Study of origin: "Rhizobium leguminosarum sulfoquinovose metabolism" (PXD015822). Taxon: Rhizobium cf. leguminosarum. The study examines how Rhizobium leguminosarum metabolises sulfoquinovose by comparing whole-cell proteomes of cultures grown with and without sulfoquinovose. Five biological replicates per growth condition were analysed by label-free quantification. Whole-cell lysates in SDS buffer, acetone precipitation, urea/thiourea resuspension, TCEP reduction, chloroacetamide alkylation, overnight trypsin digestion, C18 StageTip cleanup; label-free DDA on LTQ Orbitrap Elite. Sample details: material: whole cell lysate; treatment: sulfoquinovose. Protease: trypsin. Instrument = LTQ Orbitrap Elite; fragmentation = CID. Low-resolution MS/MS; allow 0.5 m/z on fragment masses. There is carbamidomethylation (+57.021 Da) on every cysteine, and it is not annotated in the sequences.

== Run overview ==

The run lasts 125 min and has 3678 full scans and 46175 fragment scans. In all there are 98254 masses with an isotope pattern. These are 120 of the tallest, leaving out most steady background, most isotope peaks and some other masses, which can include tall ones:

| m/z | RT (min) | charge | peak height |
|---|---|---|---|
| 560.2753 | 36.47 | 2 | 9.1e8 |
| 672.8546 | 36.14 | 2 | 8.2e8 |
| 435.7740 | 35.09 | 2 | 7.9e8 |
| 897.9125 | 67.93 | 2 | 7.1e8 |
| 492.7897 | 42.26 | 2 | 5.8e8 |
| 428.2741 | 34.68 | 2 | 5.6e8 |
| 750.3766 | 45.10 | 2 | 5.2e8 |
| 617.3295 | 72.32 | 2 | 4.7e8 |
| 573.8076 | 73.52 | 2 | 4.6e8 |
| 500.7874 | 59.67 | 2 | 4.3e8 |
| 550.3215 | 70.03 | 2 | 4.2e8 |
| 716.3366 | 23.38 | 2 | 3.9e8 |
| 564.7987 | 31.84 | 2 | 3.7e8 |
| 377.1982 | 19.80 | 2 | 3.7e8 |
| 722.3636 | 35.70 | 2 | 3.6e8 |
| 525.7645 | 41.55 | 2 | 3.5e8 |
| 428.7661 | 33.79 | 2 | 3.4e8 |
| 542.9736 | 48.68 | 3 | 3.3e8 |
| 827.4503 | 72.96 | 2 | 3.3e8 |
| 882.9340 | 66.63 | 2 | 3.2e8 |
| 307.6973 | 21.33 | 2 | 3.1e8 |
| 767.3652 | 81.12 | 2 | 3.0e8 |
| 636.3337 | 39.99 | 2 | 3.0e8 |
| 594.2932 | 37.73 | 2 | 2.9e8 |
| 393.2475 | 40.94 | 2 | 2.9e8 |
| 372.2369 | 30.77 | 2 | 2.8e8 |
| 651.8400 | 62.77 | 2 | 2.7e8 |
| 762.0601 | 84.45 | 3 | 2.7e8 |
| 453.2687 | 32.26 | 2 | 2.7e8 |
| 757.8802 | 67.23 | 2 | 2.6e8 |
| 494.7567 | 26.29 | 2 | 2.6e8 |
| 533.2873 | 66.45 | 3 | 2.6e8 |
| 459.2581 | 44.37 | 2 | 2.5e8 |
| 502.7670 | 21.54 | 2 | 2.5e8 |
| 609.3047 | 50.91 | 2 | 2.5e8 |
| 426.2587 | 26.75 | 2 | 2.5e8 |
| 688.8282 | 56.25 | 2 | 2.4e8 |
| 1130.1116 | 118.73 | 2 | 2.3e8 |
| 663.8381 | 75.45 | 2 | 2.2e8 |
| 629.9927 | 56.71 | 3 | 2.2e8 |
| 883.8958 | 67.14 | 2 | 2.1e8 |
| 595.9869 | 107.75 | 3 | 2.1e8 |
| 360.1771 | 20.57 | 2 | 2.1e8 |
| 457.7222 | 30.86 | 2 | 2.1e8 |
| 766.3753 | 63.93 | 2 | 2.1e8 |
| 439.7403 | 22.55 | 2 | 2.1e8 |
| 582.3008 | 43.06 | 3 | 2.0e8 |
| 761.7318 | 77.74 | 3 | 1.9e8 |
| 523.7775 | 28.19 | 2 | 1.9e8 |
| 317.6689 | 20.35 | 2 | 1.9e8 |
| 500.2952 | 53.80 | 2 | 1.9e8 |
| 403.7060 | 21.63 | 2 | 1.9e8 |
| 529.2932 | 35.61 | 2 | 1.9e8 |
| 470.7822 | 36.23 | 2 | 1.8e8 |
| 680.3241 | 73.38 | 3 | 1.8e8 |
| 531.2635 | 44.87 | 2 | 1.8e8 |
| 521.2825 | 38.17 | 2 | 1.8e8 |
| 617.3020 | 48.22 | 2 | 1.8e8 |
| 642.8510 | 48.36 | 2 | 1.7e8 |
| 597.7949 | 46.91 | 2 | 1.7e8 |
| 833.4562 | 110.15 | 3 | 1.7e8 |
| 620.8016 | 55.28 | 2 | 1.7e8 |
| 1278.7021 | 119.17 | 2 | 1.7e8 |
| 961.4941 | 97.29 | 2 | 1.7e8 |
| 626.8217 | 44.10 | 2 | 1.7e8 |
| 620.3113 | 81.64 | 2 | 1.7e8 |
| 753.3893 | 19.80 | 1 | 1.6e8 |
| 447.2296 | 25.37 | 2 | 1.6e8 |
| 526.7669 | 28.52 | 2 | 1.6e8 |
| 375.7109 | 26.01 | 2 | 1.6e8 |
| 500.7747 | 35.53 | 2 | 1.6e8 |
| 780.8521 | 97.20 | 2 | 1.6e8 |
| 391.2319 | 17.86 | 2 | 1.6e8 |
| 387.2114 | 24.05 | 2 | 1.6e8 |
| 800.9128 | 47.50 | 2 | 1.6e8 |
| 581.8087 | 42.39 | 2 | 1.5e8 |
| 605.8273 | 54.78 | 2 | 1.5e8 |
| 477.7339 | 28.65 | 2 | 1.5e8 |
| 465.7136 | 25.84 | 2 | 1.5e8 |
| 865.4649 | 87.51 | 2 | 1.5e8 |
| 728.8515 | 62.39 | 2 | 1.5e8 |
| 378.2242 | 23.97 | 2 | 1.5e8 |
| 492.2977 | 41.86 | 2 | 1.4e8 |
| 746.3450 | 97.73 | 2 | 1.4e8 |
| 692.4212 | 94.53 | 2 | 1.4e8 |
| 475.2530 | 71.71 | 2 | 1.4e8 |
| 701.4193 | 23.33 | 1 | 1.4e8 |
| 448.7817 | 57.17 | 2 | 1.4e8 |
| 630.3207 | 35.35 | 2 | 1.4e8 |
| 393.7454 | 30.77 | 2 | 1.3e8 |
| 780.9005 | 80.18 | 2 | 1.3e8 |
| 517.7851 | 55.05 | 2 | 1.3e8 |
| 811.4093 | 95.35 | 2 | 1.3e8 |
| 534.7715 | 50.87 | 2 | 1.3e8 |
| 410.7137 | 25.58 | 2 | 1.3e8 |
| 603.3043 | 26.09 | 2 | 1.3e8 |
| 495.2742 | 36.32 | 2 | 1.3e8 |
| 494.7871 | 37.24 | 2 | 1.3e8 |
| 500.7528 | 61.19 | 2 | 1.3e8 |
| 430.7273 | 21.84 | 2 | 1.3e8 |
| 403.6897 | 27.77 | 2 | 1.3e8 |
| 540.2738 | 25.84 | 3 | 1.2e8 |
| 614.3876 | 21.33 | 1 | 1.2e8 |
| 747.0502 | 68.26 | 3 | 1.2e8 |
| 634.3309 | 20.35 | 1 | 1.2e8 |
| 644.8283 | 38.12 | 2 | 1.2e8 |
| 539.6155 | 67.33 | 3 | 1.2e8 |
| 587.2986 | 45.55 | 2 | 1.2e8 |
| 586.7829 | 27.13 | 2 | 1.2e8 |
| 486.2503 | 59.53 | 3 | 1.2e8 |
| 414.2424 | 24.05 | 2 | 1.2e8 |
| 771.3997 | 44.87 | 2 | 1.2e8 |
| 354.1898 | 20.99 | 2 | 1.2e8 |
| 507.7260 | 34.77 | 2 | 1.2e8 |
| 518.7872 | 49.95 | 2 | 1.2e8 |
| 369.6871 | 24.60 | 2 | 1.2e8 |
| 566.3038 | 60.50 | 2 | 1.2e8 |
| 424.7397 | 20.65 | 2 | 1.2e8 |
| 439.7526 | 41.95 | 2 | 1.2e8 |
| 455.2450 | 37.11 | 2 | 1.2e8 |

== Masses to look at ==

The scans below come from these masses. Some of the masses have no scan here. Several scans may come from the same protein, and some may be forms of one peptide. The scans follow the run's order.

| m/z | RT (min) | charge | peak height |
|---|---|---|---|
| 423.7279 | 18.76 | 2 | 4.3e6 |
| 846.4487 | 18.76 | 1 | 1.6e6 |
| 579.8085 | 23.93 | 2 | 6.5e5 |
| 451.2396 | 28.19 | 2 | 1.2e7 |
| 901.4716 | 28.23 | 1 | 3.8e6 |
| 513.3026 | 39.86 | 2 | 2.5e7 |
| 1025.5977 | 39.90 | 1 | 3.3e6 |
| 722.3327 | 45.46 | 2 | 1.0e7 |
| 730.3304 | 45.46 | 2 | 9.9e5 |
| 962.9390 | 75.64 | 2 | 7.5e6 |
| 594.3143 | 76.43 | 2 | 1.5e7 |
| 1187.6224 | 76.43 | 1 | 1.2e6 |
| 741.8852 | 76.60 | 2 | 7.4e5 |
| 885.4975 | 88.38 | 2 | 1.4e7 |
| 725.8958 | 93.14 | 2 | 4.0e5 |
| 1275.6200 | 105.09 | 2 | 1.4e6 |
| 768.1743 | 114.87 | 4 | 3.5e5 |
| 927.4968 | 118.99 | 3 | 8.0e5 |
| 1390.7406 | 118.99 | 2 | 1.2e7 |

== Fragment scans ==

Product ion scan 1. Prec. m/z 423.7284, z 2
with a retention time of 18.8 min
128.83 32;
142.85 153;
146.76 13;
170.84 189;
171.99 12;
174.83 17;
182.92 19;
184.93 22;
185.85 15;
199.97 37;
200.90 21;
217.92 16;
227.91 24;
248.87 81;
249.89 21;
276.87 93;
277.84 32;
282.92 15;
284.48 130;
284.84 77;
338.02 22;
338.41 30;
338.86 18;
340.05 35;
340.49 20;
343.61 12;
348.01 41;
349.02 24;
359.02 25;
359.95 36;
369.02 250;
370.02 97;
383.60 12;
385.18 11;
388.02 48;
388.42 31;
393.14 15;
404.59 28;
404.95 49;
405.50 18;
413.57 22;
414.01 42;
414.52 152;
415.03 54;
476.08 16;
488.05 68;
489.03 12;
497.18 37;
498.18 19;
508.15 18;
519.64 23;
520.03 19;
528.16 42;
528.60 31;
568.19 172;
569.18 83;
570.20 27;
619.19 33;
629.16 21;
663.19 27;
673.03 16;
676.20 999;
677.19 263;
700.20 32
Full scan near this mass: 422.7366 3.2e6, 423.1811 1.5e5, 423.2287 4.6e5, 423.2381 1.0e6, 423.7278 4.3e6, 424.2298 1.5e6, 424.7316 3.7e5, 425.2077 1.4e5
Ions assigned: 359.95 [y4]; 488.05 [y5 +Q]; 619.19 [y6 +M]; 676.20 [y7 +G]; 170.84 [b2 +AV]; 227.91 [b3 +G]; 359.02 [b4 +M]; 629.16 [b7 +QAA]; 700.20 [b8 +A]; 128.83 [y1-H2O]; 142.85 [a2]; 414.52 [p-H2O++]; 489.03 [y5 iso1]; 677.19 [y7 iso1]
Proposed sequence: AVGMQAAAK
Probability correct: 99%
Protein: Sulfurtransferase (A4U53_00165, A0A179BVN9, Rhizobium leguminosarum)

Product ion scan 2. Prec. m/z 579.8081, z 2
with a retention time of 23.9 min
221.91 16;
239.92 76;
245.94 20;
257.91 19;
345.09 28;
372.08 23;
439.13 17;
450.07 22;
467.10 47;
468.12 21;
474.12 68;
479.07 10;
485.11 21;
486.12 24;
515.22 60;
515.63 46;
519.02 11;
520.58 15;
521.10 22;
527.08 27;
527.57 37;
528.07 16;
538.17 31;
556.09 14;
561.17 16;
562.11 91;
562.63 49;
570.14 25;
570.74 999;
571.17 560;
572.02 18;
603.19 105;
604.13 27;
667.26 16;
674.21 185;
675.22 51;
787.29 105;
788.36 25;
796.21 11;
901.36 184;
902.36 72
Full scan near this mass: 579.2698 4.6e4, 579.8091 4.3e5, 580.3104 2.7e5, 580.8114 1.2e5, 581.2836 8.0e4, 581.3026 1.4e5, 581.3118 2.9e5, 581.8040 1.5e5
Ions assigned: 345.09 [y3 +VAR]; 474.12 [y4 +E]; 603.19 [y5 +E]; 674.21 [y6 +A]; 787.29 [y7 +L]; 901.36 [y8 +N]; 515.22 [y9++ +K]; 372.08 [b3 +EKN]; 485.11 [b4 +L]; 239.92 [b2-H2O]; 467.10 [b4-H2O]; 538.17 [b5-H2O]; 667.26 [b6-H2O]; 570.74 [p-H2O++]; 604.13 [y5 iso1]; 675.22 [y6 iso1]; 788.36 [y7 iso1]; 902.36 [y8 iso1]
Proposed sequence: EKNLAEEVAR
Probability correct: 99%
Protein: Sulfurtransferase (A4U53_00165, A0A179BVN9, Rhizobium leguminosarum)

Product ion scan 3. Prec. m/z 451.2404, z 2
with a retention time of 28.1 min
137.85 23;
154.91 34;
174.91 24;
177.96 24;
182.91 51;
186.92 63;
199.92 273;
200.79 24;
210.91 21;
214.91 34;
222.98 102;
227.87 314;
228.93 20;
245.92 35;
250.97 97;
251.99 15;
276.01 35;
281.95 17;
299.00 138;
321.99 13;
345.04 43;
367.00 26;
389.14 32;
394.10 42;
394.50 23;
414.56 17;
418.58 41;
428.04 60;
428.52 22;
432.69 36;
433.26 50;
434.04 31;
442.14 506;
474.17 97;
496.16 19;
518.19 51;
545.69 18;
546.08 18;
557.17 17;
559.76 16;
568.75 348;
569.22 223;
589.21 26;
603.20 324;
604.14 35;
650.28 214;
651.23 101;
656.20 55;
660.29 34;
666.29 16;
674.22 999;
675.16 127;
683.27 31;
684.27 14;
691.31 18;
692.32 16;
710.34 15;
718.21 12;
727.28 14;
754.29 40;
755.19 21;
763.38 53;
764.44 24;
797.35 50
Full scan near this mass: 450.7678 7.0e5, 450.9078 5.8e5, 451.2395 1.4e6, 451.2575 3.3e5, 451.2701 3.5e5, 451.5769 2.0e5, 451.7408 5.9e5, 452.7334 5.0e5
Against scan 2, the neutral mass is about 257.14 Da lighter. Recurring here: scan 2's y3, y4, y5 and y6. Shifted by that mass: that scan's b4 to 227.87 (b2 here).
Ions assigned: 174.91 [y1 +R]; 245.92 [y2 +A]; 345.04 [y3 +V]; 474.17 [y4 +E]; 603.20 [y5 +E]; 674.22 [y6 +A]; 394.10 [y7++ +L]; 227.87 [b2 +NL]; 299.00 [b3 +A]; 428.04 [b4 +E]; 557.17 [b5 +E]; 210.91 [b2-NH3]; 199.92 [a2]; 442.14 [p-H2O++]; 604.14 [y5 iso1]; 675.16 [y6 iso1]
Proposed sequence: NLAEEVAR
Probability correct: 99%
Protein: Sulfurtransferase (A4U53_00165, A0A179BVN9, Rhizobium leguminosarum)

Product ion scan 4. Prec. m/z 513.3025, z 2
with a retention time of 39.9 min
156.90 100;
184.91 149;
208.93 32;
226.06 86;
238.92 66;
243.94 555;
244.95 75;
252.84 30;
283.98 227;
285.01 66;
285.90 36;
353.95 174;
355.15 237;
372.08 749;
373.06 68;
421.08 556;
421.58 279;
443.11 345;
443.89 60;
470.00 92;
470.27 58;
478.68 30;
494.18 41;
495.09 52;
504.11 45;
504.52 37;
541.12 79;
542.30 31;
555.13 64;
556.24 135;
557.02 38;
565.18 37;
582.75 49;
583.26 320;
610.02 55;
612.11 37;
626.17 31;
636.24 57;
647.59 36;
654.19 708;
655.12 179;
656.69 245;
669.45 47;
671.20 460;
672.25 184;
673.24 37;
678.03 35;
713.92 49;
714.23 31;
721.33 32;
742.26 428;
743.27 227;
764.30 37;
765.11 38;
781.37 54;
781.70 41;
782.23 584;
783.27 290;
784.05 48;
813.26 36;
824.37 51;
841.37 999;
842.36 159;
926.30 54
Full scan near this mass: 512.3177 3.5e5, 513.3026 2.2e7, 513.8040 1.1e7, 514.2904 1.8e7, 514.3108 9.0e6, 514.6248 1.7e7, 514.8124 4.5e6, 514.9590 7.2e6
Ions assigned: 243.94 [y2 +PK]; 372.08 [y3 +Q]; 443.11 [y4 +A]; 556.24 [y5 +L]; 671.20 [y6 +D]; 742.26 [y7 +A]; 841.37 [y8 +V]; 421.08 [y8++]; 184.91 [b2 +AI]; 283.98 [b3 +V]; 355.15 [b4 +A]; 470.00 [b5 +D]; 583.26 [b6 +L]; 654.19 [b7 +A]; 782.23 [b8 +Q]; 226.06 [y2-H2O]; 353.95 [y3-H2O]; 824.37 [y8-NH3]; 565.18 [b6-H2O]; 636.24 [b7-H2O]; 764.30 [b8-H2O]; 156.90 [a2]; 373.06 [y3 iso1]; 655.12 [b7 iso1]; 672.25 [y6 iso1]; 743.27 [y7 iso1]; 783.27 [b8 iso1]; 842.36 [y8 iso1]
Proposed sequence: AIVADLAQPK
Probability correct: 99%
Protein: Sulfurtransferase (A4U53_00165, A0A179BVN9, Rhizobium leguminosarum)

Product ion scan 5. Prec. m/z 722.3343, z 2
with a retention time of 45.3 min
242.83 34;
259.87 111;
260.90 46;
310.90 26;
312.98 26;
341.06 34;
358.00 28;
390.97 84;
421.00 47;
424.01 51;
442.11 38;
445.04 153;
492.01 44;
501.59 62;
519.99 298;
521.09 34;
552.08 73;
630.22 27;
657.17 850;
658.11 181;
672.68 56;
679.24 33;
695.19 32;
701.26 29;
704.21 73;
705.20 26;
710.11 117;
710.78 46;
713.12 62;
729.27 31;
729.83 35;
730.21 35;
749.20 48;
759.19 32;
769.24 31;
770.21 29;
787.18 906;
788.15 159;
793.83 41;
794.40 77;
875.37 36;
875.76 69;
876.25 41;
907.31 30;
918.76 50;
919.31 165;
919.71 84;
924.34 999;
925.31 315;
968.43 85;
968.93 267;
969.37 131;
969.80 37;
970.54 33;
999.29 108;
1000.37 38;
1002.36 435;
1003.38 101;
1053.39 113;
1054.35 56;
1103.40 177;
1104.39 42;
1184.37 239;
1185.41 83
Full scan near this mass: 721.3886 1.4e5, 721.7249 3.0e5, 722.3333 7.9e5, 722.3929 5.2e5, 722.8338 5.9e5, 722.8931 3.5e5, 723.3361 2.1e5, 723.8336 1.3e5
Ions assigned: 445.04 [y4]; 657.17 [y6 +PD]; 924.34 [y9 +PGI]; 1053.39 [y10 +E]; 1184.37 [y11 +M]; 672.68 [y12++ +C]; 259.87 [b2 +VC]; 390.97 [b3 +M]; 519.99 [b4 +E]; 787.18 [b7 +PGI]; 999.29 [b9 +PD]; 907.31 [y9-NH3]; 769.24 [b7-H2O]; 492.01 [a4]; 759.19 [a7]; 521.09 [b4 iso1]; 658.11 [y6 iso1]; 788.15 [b7 iso1]; 925.31 [y9 iso1]; 1000.37 [b9 iso1]; 1054.35 [y10 iso1]; 1185.41 [y11 iso1]
Proposed sequence: VCMEPGIPDPNSK
Probability correct: 99%
Protein: Sulfurtransferase (A4U53_00165, A0A179BVN9, Rhizobium leguminosarum)

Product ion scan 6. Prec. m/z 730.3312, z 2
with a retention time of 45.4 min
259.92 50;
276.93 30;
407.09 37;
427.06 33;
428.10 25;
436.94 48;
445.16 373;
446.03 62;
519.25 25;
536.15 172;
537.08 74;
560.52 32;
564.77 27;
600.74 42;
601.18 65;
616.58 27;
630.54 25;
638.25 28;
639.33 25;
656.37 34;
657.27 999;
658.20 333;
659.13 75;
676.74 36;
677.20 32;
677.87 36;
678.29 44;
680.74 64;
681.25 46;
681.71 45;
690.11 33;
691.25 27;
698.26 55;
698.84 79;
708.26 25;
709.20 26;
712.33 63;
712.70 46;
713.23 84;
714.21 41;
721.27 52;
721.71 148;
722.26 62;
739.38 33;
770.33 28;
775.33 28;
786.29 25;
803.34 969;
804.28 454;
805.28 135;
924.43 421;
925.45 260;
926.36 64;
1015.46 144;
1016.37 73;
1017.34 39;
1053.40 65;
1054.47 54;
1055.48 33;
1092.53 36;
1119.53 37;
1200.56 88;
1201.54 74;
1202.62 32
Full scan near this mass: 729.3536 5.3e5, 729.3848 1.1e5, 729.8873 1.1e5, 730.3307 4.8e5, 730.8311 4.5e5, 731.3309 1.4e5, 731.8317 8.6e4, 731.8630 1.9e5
Against scan 5, this peptide measures about 15.99 Da heavier. Shared peaks include scan 5's y4, y6, y9 and y10. Shifted by that mass: that scan's b3 to 407.09, b4 to 536.15, b7 to 803.34, b9 to 1015.46, y11 to 1200.56.
Ions assigned: 445.16 [y4]; 657.27 [y6 +PD]; 770.33 [y7 +I]; 924.43 [y9 +PG]; 1053.40 [y10 +E]; 1200.56 [y11 +M(ox)]; 600.74 [y11++]; 680.74 [y12++ +C]; 407.09 [b3 +VCM(ox)]; 536.15 [b4 +E]; 803.34 [b7 +PGI]; 1015.46 [b9 +PD]; 775.33 [a7]; 446.03 [y4 iso1]; 537.08 [b4 iso1]; 658.20 [y6 iso1]; 804.28 [b7 iso1]; 925.45 [y9 iso1]; 1016.37 [b9 iso1]; 1054.47 [y10 iso1]; 1201.54 [y11 iso1]
Proposed sequence: VCM(ox)EPGIPDPNSK
Probability correct: 99%
Protein: Sulfurtransferase (A4U53_00165, A0A179BVN9, Rhizobium leguminosarum)

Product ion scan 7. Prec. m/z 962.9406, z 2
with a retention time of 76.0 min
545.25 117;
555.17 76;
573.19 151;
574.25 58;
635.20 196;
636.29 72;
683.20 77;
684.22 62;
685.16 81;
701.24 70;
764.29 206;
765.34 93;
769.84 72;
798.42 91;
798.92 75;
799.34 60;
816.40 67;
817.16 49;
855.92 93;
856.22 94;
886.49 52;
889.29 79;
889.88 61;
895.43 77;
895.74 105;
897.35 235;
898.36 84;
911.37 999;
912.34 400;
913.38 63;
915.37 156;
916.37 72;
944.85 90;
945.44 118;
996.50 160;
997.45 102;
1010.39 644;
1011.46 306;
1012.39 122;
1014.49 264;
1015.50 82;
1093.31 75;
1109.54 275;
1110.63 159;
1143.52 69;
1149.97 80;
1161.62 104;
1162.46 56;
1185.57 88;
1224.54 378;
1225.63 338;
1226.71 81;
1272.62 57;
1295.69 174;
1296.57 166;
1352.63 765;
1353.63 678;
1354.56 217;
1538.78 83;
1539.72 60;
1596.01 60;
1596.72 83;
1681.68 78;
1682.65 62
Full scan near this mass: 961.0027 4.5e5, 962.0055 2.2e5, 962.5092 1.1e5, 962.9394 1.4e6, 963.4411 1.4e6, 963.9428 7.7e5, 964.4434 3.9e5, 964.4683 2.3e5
Ions assigned: 635.20 [y6]; 764.29 [y7 +E]; 911.37 [y8 +F]; 1010.39 [y9 +V]; 1109.54 [y10 +V]; 1224.54 [y11 +D]; 1295.69 [y12 +A]; 1352.63 [y13 +G]; 1538.78 [y14 +W]; 769.84 [y14++]; 855.92 [y16++ +DG]; 573.19 [b5]; 701.24 [b7 +GA]; 816.40 [b8 +D]; 915.37 [b9 +V]; 1014.49 [b10 +V]; 1161.62 [b11 +F]; 1681.68 [b16]; 683.20 [b7-H2O]; 897.35 [b9-H2O]; 996.50 [b10-H2O]; 1143.52 [b11-H2O]; 1272.62 [b12-H2O]; 545.25 [a5]; 798.42 [b8-H2O or y15++]; 574.25 [b5 iso1]; 636.29 [y6 iso1]; 765.34 [y7 iso1]; 898.36 [b9-H2O iso1]; 912.34 [y8 iso1]; 916.37 [b9 iso1]; 997.45 [b10-H2O iso1]; 1011.46 [y9 iso1]; 1015.50 [b10 iso1]; 1110.63 [y10 iso1]; 1162.46 [b11 iso1]; 1225.63 [y11 iso1]; 1296.57 [y12 iso1]; 1353.63 [y13 iso1]; 1539.72 [y14 iso1]; 1682.65 [b16 iso1]
Proposed sequence: LTDGWGADVVFECSGSPK
Probability correct: 99%
Protein: Sulfurtransferase (A4U53_00165, A0A179BVN9, Rhizobium leguminosarum)

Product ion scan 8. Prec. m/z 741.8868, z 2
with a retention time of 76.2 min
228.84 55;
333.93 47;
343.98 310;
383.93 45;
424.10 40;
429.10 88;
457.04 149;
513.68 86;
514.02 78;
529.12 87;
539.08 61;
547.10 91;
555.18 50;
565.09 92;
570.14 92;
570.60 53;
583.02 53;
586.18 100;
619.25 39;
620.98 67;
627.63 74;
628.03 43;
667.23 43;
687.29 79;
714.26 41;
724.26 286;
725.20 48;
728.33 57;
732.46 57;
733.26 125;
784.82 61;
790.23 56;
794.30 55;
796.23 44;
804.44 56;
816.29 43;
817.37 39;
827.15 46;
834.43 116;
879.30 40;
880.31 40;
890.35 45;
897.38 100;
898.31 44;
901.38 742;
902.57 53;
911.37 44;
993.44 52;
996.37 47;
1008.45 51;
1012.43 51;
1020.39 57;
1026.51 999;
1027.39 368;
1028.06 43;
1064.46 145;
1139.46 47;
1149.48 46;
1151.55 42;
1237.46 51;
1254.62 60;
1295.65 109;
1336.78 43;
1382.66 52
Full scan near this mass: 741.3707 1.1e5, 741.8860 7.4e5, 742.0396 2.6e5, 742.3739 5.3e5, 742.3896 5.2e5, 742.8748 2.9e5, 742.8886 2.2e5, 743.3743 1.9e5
Ions assigned: 529.12 [y5]; 586.18 [y6 +G]; 687.29 [y7 +T]; 816.29 [y8 +E]; 1026.51 [y10 +PL]; 513.68 [y10++]; 1139.46 [y11 +L]; 570.14 [y11++]; 1254.62 [y12 +D]; 343.98 [b3 +DID]; 457.04 [b4 +L]; 667.23 [b6 +PL]; 796.23 [b7 +E]; 897.38 [b8 +T]; 911.37 [y9-H2O]; 1008.45 [y10-H2O]; 879.30 [b8-H2O]; 429.10 [a4]; 898.31 [b8 iso1]; 1027.39 [y10 iso1]
Proposed sequence: DIDLPLETGPGEVK
Probability correct: 99%
Protein: Sulfurtransferase (A4U53_00165, A0A179BVN9, Rhizobium leguminosarum)

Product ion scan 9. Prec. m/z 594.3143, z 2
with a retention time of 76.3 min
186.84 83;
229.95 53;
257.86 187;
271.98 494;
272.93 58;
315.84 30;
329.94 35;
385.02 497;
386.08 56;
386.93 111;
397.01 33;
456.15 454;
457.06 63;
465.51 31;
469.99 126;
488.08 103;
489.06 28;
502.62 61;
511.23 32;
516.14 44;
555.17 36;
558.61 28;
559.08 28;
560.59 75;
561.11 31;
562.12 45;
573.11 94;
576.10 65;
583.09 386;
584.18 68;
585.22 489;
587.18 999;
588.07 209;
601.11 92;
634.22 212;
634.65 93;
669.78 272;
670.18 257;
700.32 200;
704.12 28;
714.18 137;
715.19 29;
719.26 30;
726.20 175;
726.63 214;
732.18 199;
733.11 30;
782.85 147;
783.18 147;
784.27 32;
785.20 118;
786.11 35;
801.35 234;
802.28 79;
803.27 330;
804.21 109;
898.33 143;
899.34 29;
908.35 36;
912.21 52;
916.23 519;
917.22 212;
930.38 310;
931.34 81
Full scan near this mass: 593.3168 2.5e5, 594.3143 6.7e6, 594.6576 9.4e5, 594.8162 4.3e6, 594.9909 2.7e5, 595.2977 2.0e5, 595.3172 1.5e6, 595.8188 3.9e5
Ions assigned: 271.98 [y2 +PR]; 385.02 [y3 +L]; 456.15 [y4 +A]; 587.18 [y5 +M]; 700.32 [y6 +I]; 801.35 [y7 +T]; 930.38 [y8 +E]; 558.61 [y9++ +W]; 257.86 [b2 +AW]; 386.93 [b3 +E]; 488.08 [b4 +T]; 601.11 [b5 +I]; 732.18 [b6 +M]; 803.27 [b7 +A]; 916.23 [b8 +L]; 469.99 [b4-H2O]; 583.09 [b5-H2O]; 714.18 [b6-H2O]; 785.20 [b7-H2O]; 898.33 [b8-H2O]; 229.95 [a2]; 585.22 [p-H2O++]; 386.08 [y3 iso1]; 457.06 [y4 iso1]; 489.06 [b4 iso1]; 584.18 [b5-H2O iso1]; 588.07 [y5 iso1]; 715.19 [b6-H2O iso1]; 733.11 [b6 iso1]; 786.11 [b7-H2O iso1]; 802.28 [y7 iso1]; 804.21 [b7 iso1]; 899.34 [b8-H2O iso1]; 917.22 [b8 iso1]; 931.34 [y8 iso1]
Proposed sequence: AWETIMALPR
Probability correct: 99%
Protein: Sulfurtransferase (A4U53_00165, A0A179BVN9, Rhizobium leguminosarum)

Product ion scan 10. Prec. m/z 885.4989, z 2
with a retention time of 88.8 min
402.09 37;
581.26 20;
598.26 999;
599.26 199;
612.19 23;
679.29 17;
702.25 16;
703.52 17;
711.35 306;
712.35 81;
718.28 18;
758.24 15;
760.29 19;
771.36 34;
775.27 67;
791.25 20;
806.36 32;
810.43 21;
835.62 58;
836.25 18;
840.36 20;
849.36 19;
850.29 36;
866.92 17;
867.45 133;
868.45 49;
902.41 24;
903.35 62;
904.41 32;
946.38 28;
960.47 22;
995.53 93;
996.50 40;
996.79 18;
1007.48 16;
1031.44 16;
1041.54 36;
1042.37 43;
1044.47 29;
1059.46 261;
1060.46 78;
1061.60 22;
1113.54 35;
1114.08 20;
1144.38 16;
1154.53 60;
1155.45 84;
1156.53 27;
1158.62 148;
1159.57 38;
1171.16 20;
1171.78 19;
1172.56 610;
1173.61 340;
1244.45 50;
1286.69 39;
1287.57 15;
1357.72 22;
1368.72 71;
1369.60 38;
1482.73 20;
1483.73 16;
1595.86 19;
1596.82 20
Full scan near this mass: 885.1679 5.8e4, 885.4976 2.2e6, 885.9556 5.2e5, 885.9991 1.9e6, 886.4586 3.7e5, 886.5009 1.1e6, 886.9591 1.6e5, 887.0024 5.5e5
Ions assigned: 402.09 [y3 +NIR]; 598.26 [y5 +PV]; 711.35 [y6 +I]; 810.43 [y7 +V]; 867.45 [y8 +G]; 995.53 [y9 +Q]; 1158.62 [y10 +Y]; 1286.69 [y11 +Q]; 1357.72 [y12 +A]; 771.36 [y14++ +IA]; 612.19 [b6]; 775.27 [b7 +Y]; 903.35 [b8 +Q]; 960.47 [b9 +G]; 1059.46 [b10 +V]; 1172.56 [b11 +I]; 1368.72 [b13 +PV]; 1482.73 [b14 +N]; 1041.54 [b10-H2O]; 1042.37 [b10-NH3]; 1154.53 [b11-H2O]; 1155.45 [b11-NH3]; 599.26 [y5 iso1]; 712.35 [y6 iso1]; 868.45 [y8 iso1]; 904.41 [b8 iso1]; 996.50 [y9 iso1]; 1060.46 [b10 iso1]; 1156.53 [b11-NH3 iso1]; 1159.57 [y10 iso1]; 1173.61 [b11 iso1]; 1287.57 [y11 iso1]; 1369.60 [b13 iso1]; 1483.73 [b14 iso1]
Proposed sequence: LDIAAQYQGVIPVNIR
Probability correct: 99%
Protein: Sulfurtransferase (A4U53_00165, A0A179BVN9, Rhizobium leguminosarum)

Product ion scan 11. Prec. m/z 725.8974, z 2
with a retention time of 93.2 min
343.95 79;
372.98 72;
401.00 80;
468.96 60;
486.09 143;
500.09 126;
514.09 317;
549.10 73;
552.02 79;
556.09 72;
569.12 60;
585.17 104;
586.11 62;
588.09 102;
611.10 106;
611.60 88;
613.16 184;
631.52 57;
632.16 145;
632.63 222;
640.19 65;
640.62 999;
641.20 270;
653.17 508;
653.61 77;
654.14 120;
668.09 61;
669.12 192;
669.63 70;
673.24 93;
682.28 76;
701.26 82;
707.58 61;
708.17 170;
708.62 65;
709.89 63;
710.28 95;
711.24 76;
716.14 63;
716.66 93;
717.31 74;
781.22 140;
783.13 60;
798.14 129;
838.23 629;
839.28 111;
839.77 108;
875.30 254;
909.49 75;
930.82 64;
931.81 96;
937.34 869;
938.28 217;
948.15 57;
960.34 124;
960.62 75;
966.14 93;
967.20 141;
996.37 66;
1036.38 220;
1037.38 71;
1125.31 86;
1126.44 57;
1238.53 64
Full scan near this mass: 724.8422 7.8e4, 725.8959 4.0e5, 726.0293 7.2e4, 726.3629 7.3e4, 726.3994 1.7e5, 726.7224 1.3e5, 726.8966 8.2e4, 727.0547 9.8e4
Ions assigned: 556.09 [y5]; 653.17 [y6 +P]; 838.23 [y8 +NA]; 937.34 [y9 +V]; 1036.38 [y10 +V]; 640.62 [y12++ +PF]; 669.12 [y13++ +G]; 514.09 [b5]; 613.16 [b6 +V]; 798.14 [b8 +NA]; 1125.31 [b11 +PMV]; 1238.53 [b12 +L]; 710.28 [b7-NH3]; 781.22 [b8-NH3]; 486.09 [a5]; 585.17 [a6]; 716.66 [p-H2O++]; 839.28 [y8 iso1]; 938.28 [y9 iso1]; 1037.38 [y10 iso1]; 1126.44 [b11 iso1]
Proposed sequence: IGPFVVNAPMVLGH
Probability correct: 99%
Protein: Sulfurtransferase (A4U53_00165, A0A179BVN9, Rhizobium leguminosarum)

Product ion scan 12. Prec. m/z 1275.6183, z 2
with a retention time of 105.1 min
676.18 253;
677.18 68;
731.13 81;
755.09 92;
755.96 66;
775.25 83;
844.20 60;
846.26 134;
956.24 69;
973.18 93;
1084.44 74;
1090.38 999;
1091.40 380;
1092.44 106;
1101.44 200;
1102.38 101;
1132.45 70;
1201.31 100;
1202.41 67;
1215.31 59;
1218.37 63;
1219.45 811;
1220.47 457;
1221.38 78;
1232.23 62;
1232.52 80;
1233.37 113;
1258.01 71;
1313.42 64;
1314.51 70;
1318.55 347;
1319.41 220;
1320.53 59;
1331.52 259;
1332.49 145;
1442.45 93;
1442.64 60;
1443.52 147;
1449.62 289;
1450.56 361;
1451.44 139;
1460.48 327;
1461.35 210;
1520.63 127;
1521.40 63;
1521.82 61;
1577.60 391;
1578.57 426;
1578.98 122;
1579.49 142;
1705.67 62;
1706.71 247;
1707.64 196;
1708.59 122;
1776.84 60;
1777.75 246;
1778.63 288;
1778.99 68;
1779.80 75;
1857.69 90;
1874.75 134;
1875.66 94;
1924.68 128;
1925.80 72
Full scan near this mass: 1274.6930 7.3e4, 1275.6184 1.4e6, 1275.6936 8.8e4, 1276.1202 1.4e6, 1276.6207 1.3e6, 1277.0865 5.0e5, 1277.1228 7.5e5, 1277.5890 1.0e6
Ions assigned: 676.18 [y7]; 775.25 [y8 +V]; 846.26 [y9 +A]; 1090.38 [y11 +PF]; 1219.45 [y12 +E]; 1318.55 [y13 +V]; 1449.62 [y14 +M]; 1520.63 [y15 +A]; 1577.60 [y16 +G]; 1706.71 [y17 +E]; 1777.75 [y18 +A]; 1924.68 [y19 +F]; 844.20 [b8]; 973.18 [b9 +E]; 1101.44 [b11 +GA]; 1232.52 [b12 +M]; 1331.52 [b13 +V]; 1460.48 [b14 +E]; 1874.75 [b18]; 755.09 [b7-H2O]; 956.24 [b9-NH3]; 1084.44 [b11-NH3]; 1215.31 [b12-NH3]; 1313.42 [b13-H2O]; 1314.51 [b13-NH3]; 1442.45 [b14-H2O]; 1443.52 [b14-NH3]; 1857.69 [b18-NH3]; 677.18 [y7 iso1]; 1091.40 [y11 iso1]; 1102.38 [b11 iso1]; 1220.47 [y12 iso1]; 1319.41 [y13 iso1]; 1332.49 [b13 iso1]; 1461.35 [b14 iso1]; 1578.57 [y16 iso1]; 1707.64 [y17 iso1]; 1778.63 [y18 iso1]; 1875.66 [b18 iso1]; 1925.80 [y19 iso1]
Proposed sequence: LPDNVSFAEGAMVEPFAVGMQAAAK
Probability correct: 99%
Protein: Sulfurtransferase (A4U53_00165, A0A179BVN9, Rhizobium leguminosarum)

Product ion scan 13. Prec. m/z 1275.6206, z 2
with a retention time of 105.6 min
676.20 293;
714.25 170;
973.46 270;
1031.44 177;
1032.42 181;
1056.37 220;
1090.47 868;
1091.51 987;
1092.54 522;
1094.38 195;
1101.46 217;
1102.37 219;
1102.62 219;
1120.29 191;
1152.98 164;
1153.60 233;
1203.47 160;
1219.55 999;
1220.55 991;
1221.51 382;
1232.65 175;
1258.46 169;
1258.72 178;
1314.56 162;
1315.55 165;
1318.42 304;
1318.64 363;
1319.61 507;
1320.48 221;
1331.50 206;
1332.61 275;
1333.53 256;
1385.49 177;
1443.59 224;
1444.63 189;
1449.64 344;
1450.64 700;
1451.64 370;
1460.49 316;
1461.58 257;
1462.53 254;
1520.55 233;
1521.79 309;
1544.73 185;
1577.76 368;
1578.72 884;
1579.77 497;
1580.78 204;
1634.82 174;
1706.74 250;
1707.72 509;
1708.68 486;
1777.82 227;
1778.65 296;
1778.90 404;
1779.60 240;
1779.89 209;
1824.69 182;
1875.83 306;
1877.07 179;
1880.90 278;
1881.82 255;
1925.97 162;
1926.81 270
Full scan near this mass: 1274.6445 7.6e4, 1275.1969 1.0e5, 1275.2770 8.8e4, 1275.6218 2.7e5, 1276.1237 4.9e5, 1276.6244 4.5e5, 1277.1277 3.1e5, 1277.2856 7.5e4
The same precursor as scan 12. The peaks in common include that scan's y11, y12, y13, y14, y15, y16, y17 and y18.
Ions assigned: 676.20 [y7]; 1090.47 [y11]; 1219.55 [y12 +E]; 1318.64 [y13 +V]; 1449.64 [y14 +M]; 1520.55 [y15 +A]; 1577.76 [y16 +G]; 1706.74 [y17 +E]; 1777.82 [y18 +A]; 973.46 [b9]; 1101.46 [b11 +GA]; 1331.50 [b13 +MV]; 1460.49 [b14 +E]; 1314.56 [b13-NH3]; 1443.59 [b14-NH3]; 1315.55 [b13-NH3 iso1]; 1444.63 [b14-NH3 iso1]; 1461.58 [b14 iso1]; 1778.65 [y18 iso1]
Proposed sequence: LPDNVSFAEGAMVEPFAVGMQAAAK
Probability correct: 90%
Protein: Sulfurtransferase (A4U53_00165, A0A179BVN9, Rhizobium leguminosarum)

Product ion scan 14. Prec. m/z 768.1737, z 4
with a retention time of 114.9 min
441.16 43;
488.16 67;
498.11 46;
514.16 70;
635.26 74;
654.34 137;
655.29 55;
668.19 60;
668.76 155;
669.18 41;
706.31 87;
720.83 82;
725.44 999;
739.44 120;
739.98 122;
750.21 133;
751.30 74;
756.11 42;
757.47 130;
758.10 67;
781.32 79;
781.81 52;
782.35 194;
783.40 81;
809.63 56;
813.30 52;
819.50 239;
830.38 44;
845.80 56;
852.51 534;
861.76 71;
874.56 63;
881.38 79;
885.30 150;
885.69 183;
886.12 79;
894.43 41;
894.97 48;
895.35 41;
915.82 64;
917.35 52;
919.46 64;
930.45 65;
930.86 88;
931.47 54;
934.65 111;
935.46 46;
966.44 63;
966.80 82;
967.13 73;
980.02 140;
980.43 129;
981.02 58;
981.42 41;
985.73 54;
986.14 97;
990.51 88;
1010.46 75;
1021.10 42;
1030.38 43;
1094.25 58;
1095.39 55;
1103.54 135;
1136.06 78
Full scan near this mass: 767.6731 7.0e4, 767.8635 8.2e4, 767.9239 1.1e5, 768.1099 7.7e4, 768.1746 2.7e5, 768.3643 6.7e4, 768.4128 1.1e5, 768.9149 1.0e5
Ions assigned: 654.34 [y6]; 725.44 [y7 +A]; 782.35 [y8 +G]; 1010.46 [y10 +EV]; 819.50 [y17++]; 986.14 [y30+++]; 514.16 [b5]; 895.35 [b9]; 852.51 [b17++]; 783.40 [y8 iso1]
Proposed sequence: IGPFVVNAPMVLGHEAAGTVVEVGAGVTHLK
Probability correct: 90%
Protein: Sulfurtransferase (A4U53_00165, A0A179BVN9, Rhizobium leguminosarum)

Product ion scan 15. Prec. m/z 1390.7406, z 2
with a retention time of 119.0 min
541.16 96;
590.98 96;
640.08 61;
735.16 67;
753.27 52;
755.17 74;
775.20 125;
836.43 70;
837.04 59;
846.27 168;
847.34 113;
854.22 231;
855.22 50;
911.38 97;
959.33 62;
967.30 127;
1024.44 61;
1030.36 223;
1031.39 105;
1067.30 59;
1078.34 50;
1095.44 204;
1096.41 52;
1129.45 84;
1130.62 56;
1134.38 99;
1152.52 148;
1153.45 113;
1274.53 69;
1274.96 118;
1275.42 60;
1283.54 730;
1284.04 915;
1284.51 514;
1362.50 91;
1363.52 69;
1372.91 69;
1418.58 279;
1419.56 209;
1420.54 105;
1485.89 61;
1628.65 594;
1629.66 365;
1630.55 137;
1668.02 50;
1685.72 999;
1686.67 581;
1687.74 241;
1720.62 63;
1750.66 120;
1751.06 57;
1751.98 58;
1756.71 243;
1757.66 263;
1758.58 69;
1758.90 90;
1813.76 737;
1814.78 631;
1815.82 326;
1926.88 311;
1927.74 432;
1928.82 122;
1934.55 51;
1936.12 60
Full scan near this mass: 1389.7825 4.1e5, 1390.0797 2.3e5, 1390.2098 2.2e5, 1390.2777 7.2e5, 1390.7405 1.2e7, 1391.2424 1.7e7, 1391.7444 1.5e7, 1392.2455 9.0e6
Ions assigned: 590.98 [y6]; 775.20 [y8 +AL]; 846.27 [y9 +A]; 959.33 [y10 +I]; 1030.36 [y11 +A]; 1129.45 [y12 +V]; 1418.58 [y15 +GTM]; 1628.65 [y17 +PI]; 1685.72 [y18 +G]; 1756.71 [y19 +A]; 1813.76 [y20 +G]; 1926.88 [y21 +L]; 1284.04 [y28++]; 755.17 [b8]; 854.22 [b9 +V]; 967.30 [b10 +L]; 1024.44 [b11 +G]; 1095.44 [b12 +A]; 1152.52 [b13 +G]; 1362.50 [b15 +PI]; 1750.66 [b19]; 1274.53 [y28-H2O++]; 836.43 [b9-H2O]; 1134.38 [b13-H2O]; 1067.30 [a12]; 847.34 [y9 iso1]; 855.22 [b9 iso1]; 1031.39 [y11 iso1]; 1096.41 [b12 iso1]; 1130.62 [y12 iso1]; 1153.45 [b13 iso1]; 1363.52 [b15 iso1]; 1629.66 [y17 iso1]; 1686.67 [y18 iso1]; 1757.66 [y19 iso1]; 1814.78 [y20 iso1]; 1927.74 [y21 iso1]
Proposed sequence: ITPGDTAVVLGAGPIGTMVAIAALAGGCAR
Probability correct: 99%
Protein: Sulfurtransferase (A4U53_00165, A0A179BVN9, Rhizobium leguminosarum)

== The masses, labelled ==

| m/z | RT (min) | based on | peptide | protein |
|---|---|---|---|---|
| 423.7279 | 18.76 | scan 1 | AVGMQAAAK | Sulfurtransferase (A0A179BVN9) |
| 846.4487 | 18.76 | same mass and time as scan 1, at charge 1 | AVGMQAAAK | Sulfurtransferase (A0A179BVN9) |
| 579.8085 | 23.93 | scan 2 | EKNLAEEVAR | Sulfurtransferase (A0A179BVN9) |
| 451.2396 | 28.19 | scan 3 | NLAEEVAR | Sulfurtransferase (A0A179BVN9) |
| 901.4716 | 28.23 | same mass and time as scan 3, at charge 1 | NLAEEVAR | Sulfurtransferase (A0A179BVN9) |
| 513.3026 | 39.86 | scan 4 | AIVADLAQPK | Sulfurtransferase (A0A179BVN9) |
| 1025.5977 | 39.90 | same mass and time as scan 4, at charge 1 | AIVADLAQPK | Sulfurtransferase (A0A179BVN9) |
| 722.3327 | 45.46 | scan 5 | VCMEPGIPDPNSK | Sulfurtransferase (A0A179BVN9) |
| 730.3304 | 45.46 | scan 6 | VCM(ox)EPGIPDPNSK | Sulfurtransferase (A0A179BVN9) |
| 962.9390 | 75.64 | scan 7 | LTDGWGADVVFECSGSPK | Sulfurtransferase (A0A179BVN9) |
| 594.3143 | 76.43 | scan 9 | AWETIMALPR | Sulfurtransferase (A0A179BVN9) |
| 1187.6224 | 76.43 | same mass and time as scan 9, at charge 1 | AWETIMALPR | Sulfurtransferase (A0A179BVN9) |
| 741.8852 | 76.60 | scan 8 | DIDLPLETGPGEVK | Sulfurtransferase (A0A179BVN9) |
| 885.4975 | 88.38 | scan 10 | LDIAAQYQGVIPVNIR | Sulfurtransferase (A0A179BVN9) |
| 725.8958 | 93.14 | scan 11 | IGPFVVNAPMVLGH | Sulfurtransferase (A0A179BVN9) |
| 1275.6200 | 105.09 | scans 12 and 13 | LPDNVSFAEGAMVEPFAVGMQAAAK | Sulfurtransferase (A0A179BVN9) |
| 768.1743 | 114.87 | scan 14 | IGPFVVNAPMVLGHEAAGTVVEVGAGVTHLK | Sulfurtransferase (A0A179BVN9) |
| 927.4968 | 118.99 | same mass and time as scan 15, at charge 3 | ITPGDTAVVLGAGPIGTMVAIAALAGGCAR | Sulfurtransferase (A0A179BVN9) |
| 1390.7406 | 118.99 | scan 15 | ITPGDTAVVLGAGPIGTMVAIAALAGGCAR | Sulfurtransferase (A0A179BVN9) |

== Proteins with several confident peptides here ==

- Scans 1, 2, 3, 4, 5, 6, 7, 8, 9, 10, 11, 12, 13, 14 and 15: 13 peptides of Sulfurtransferase (A4U53_00165, A0A179BVN9, Rhizobium leguminosarum). These scans cover residues 19-32, 53-83, 88-100, 139-163 and 166-259 of its 347 residues.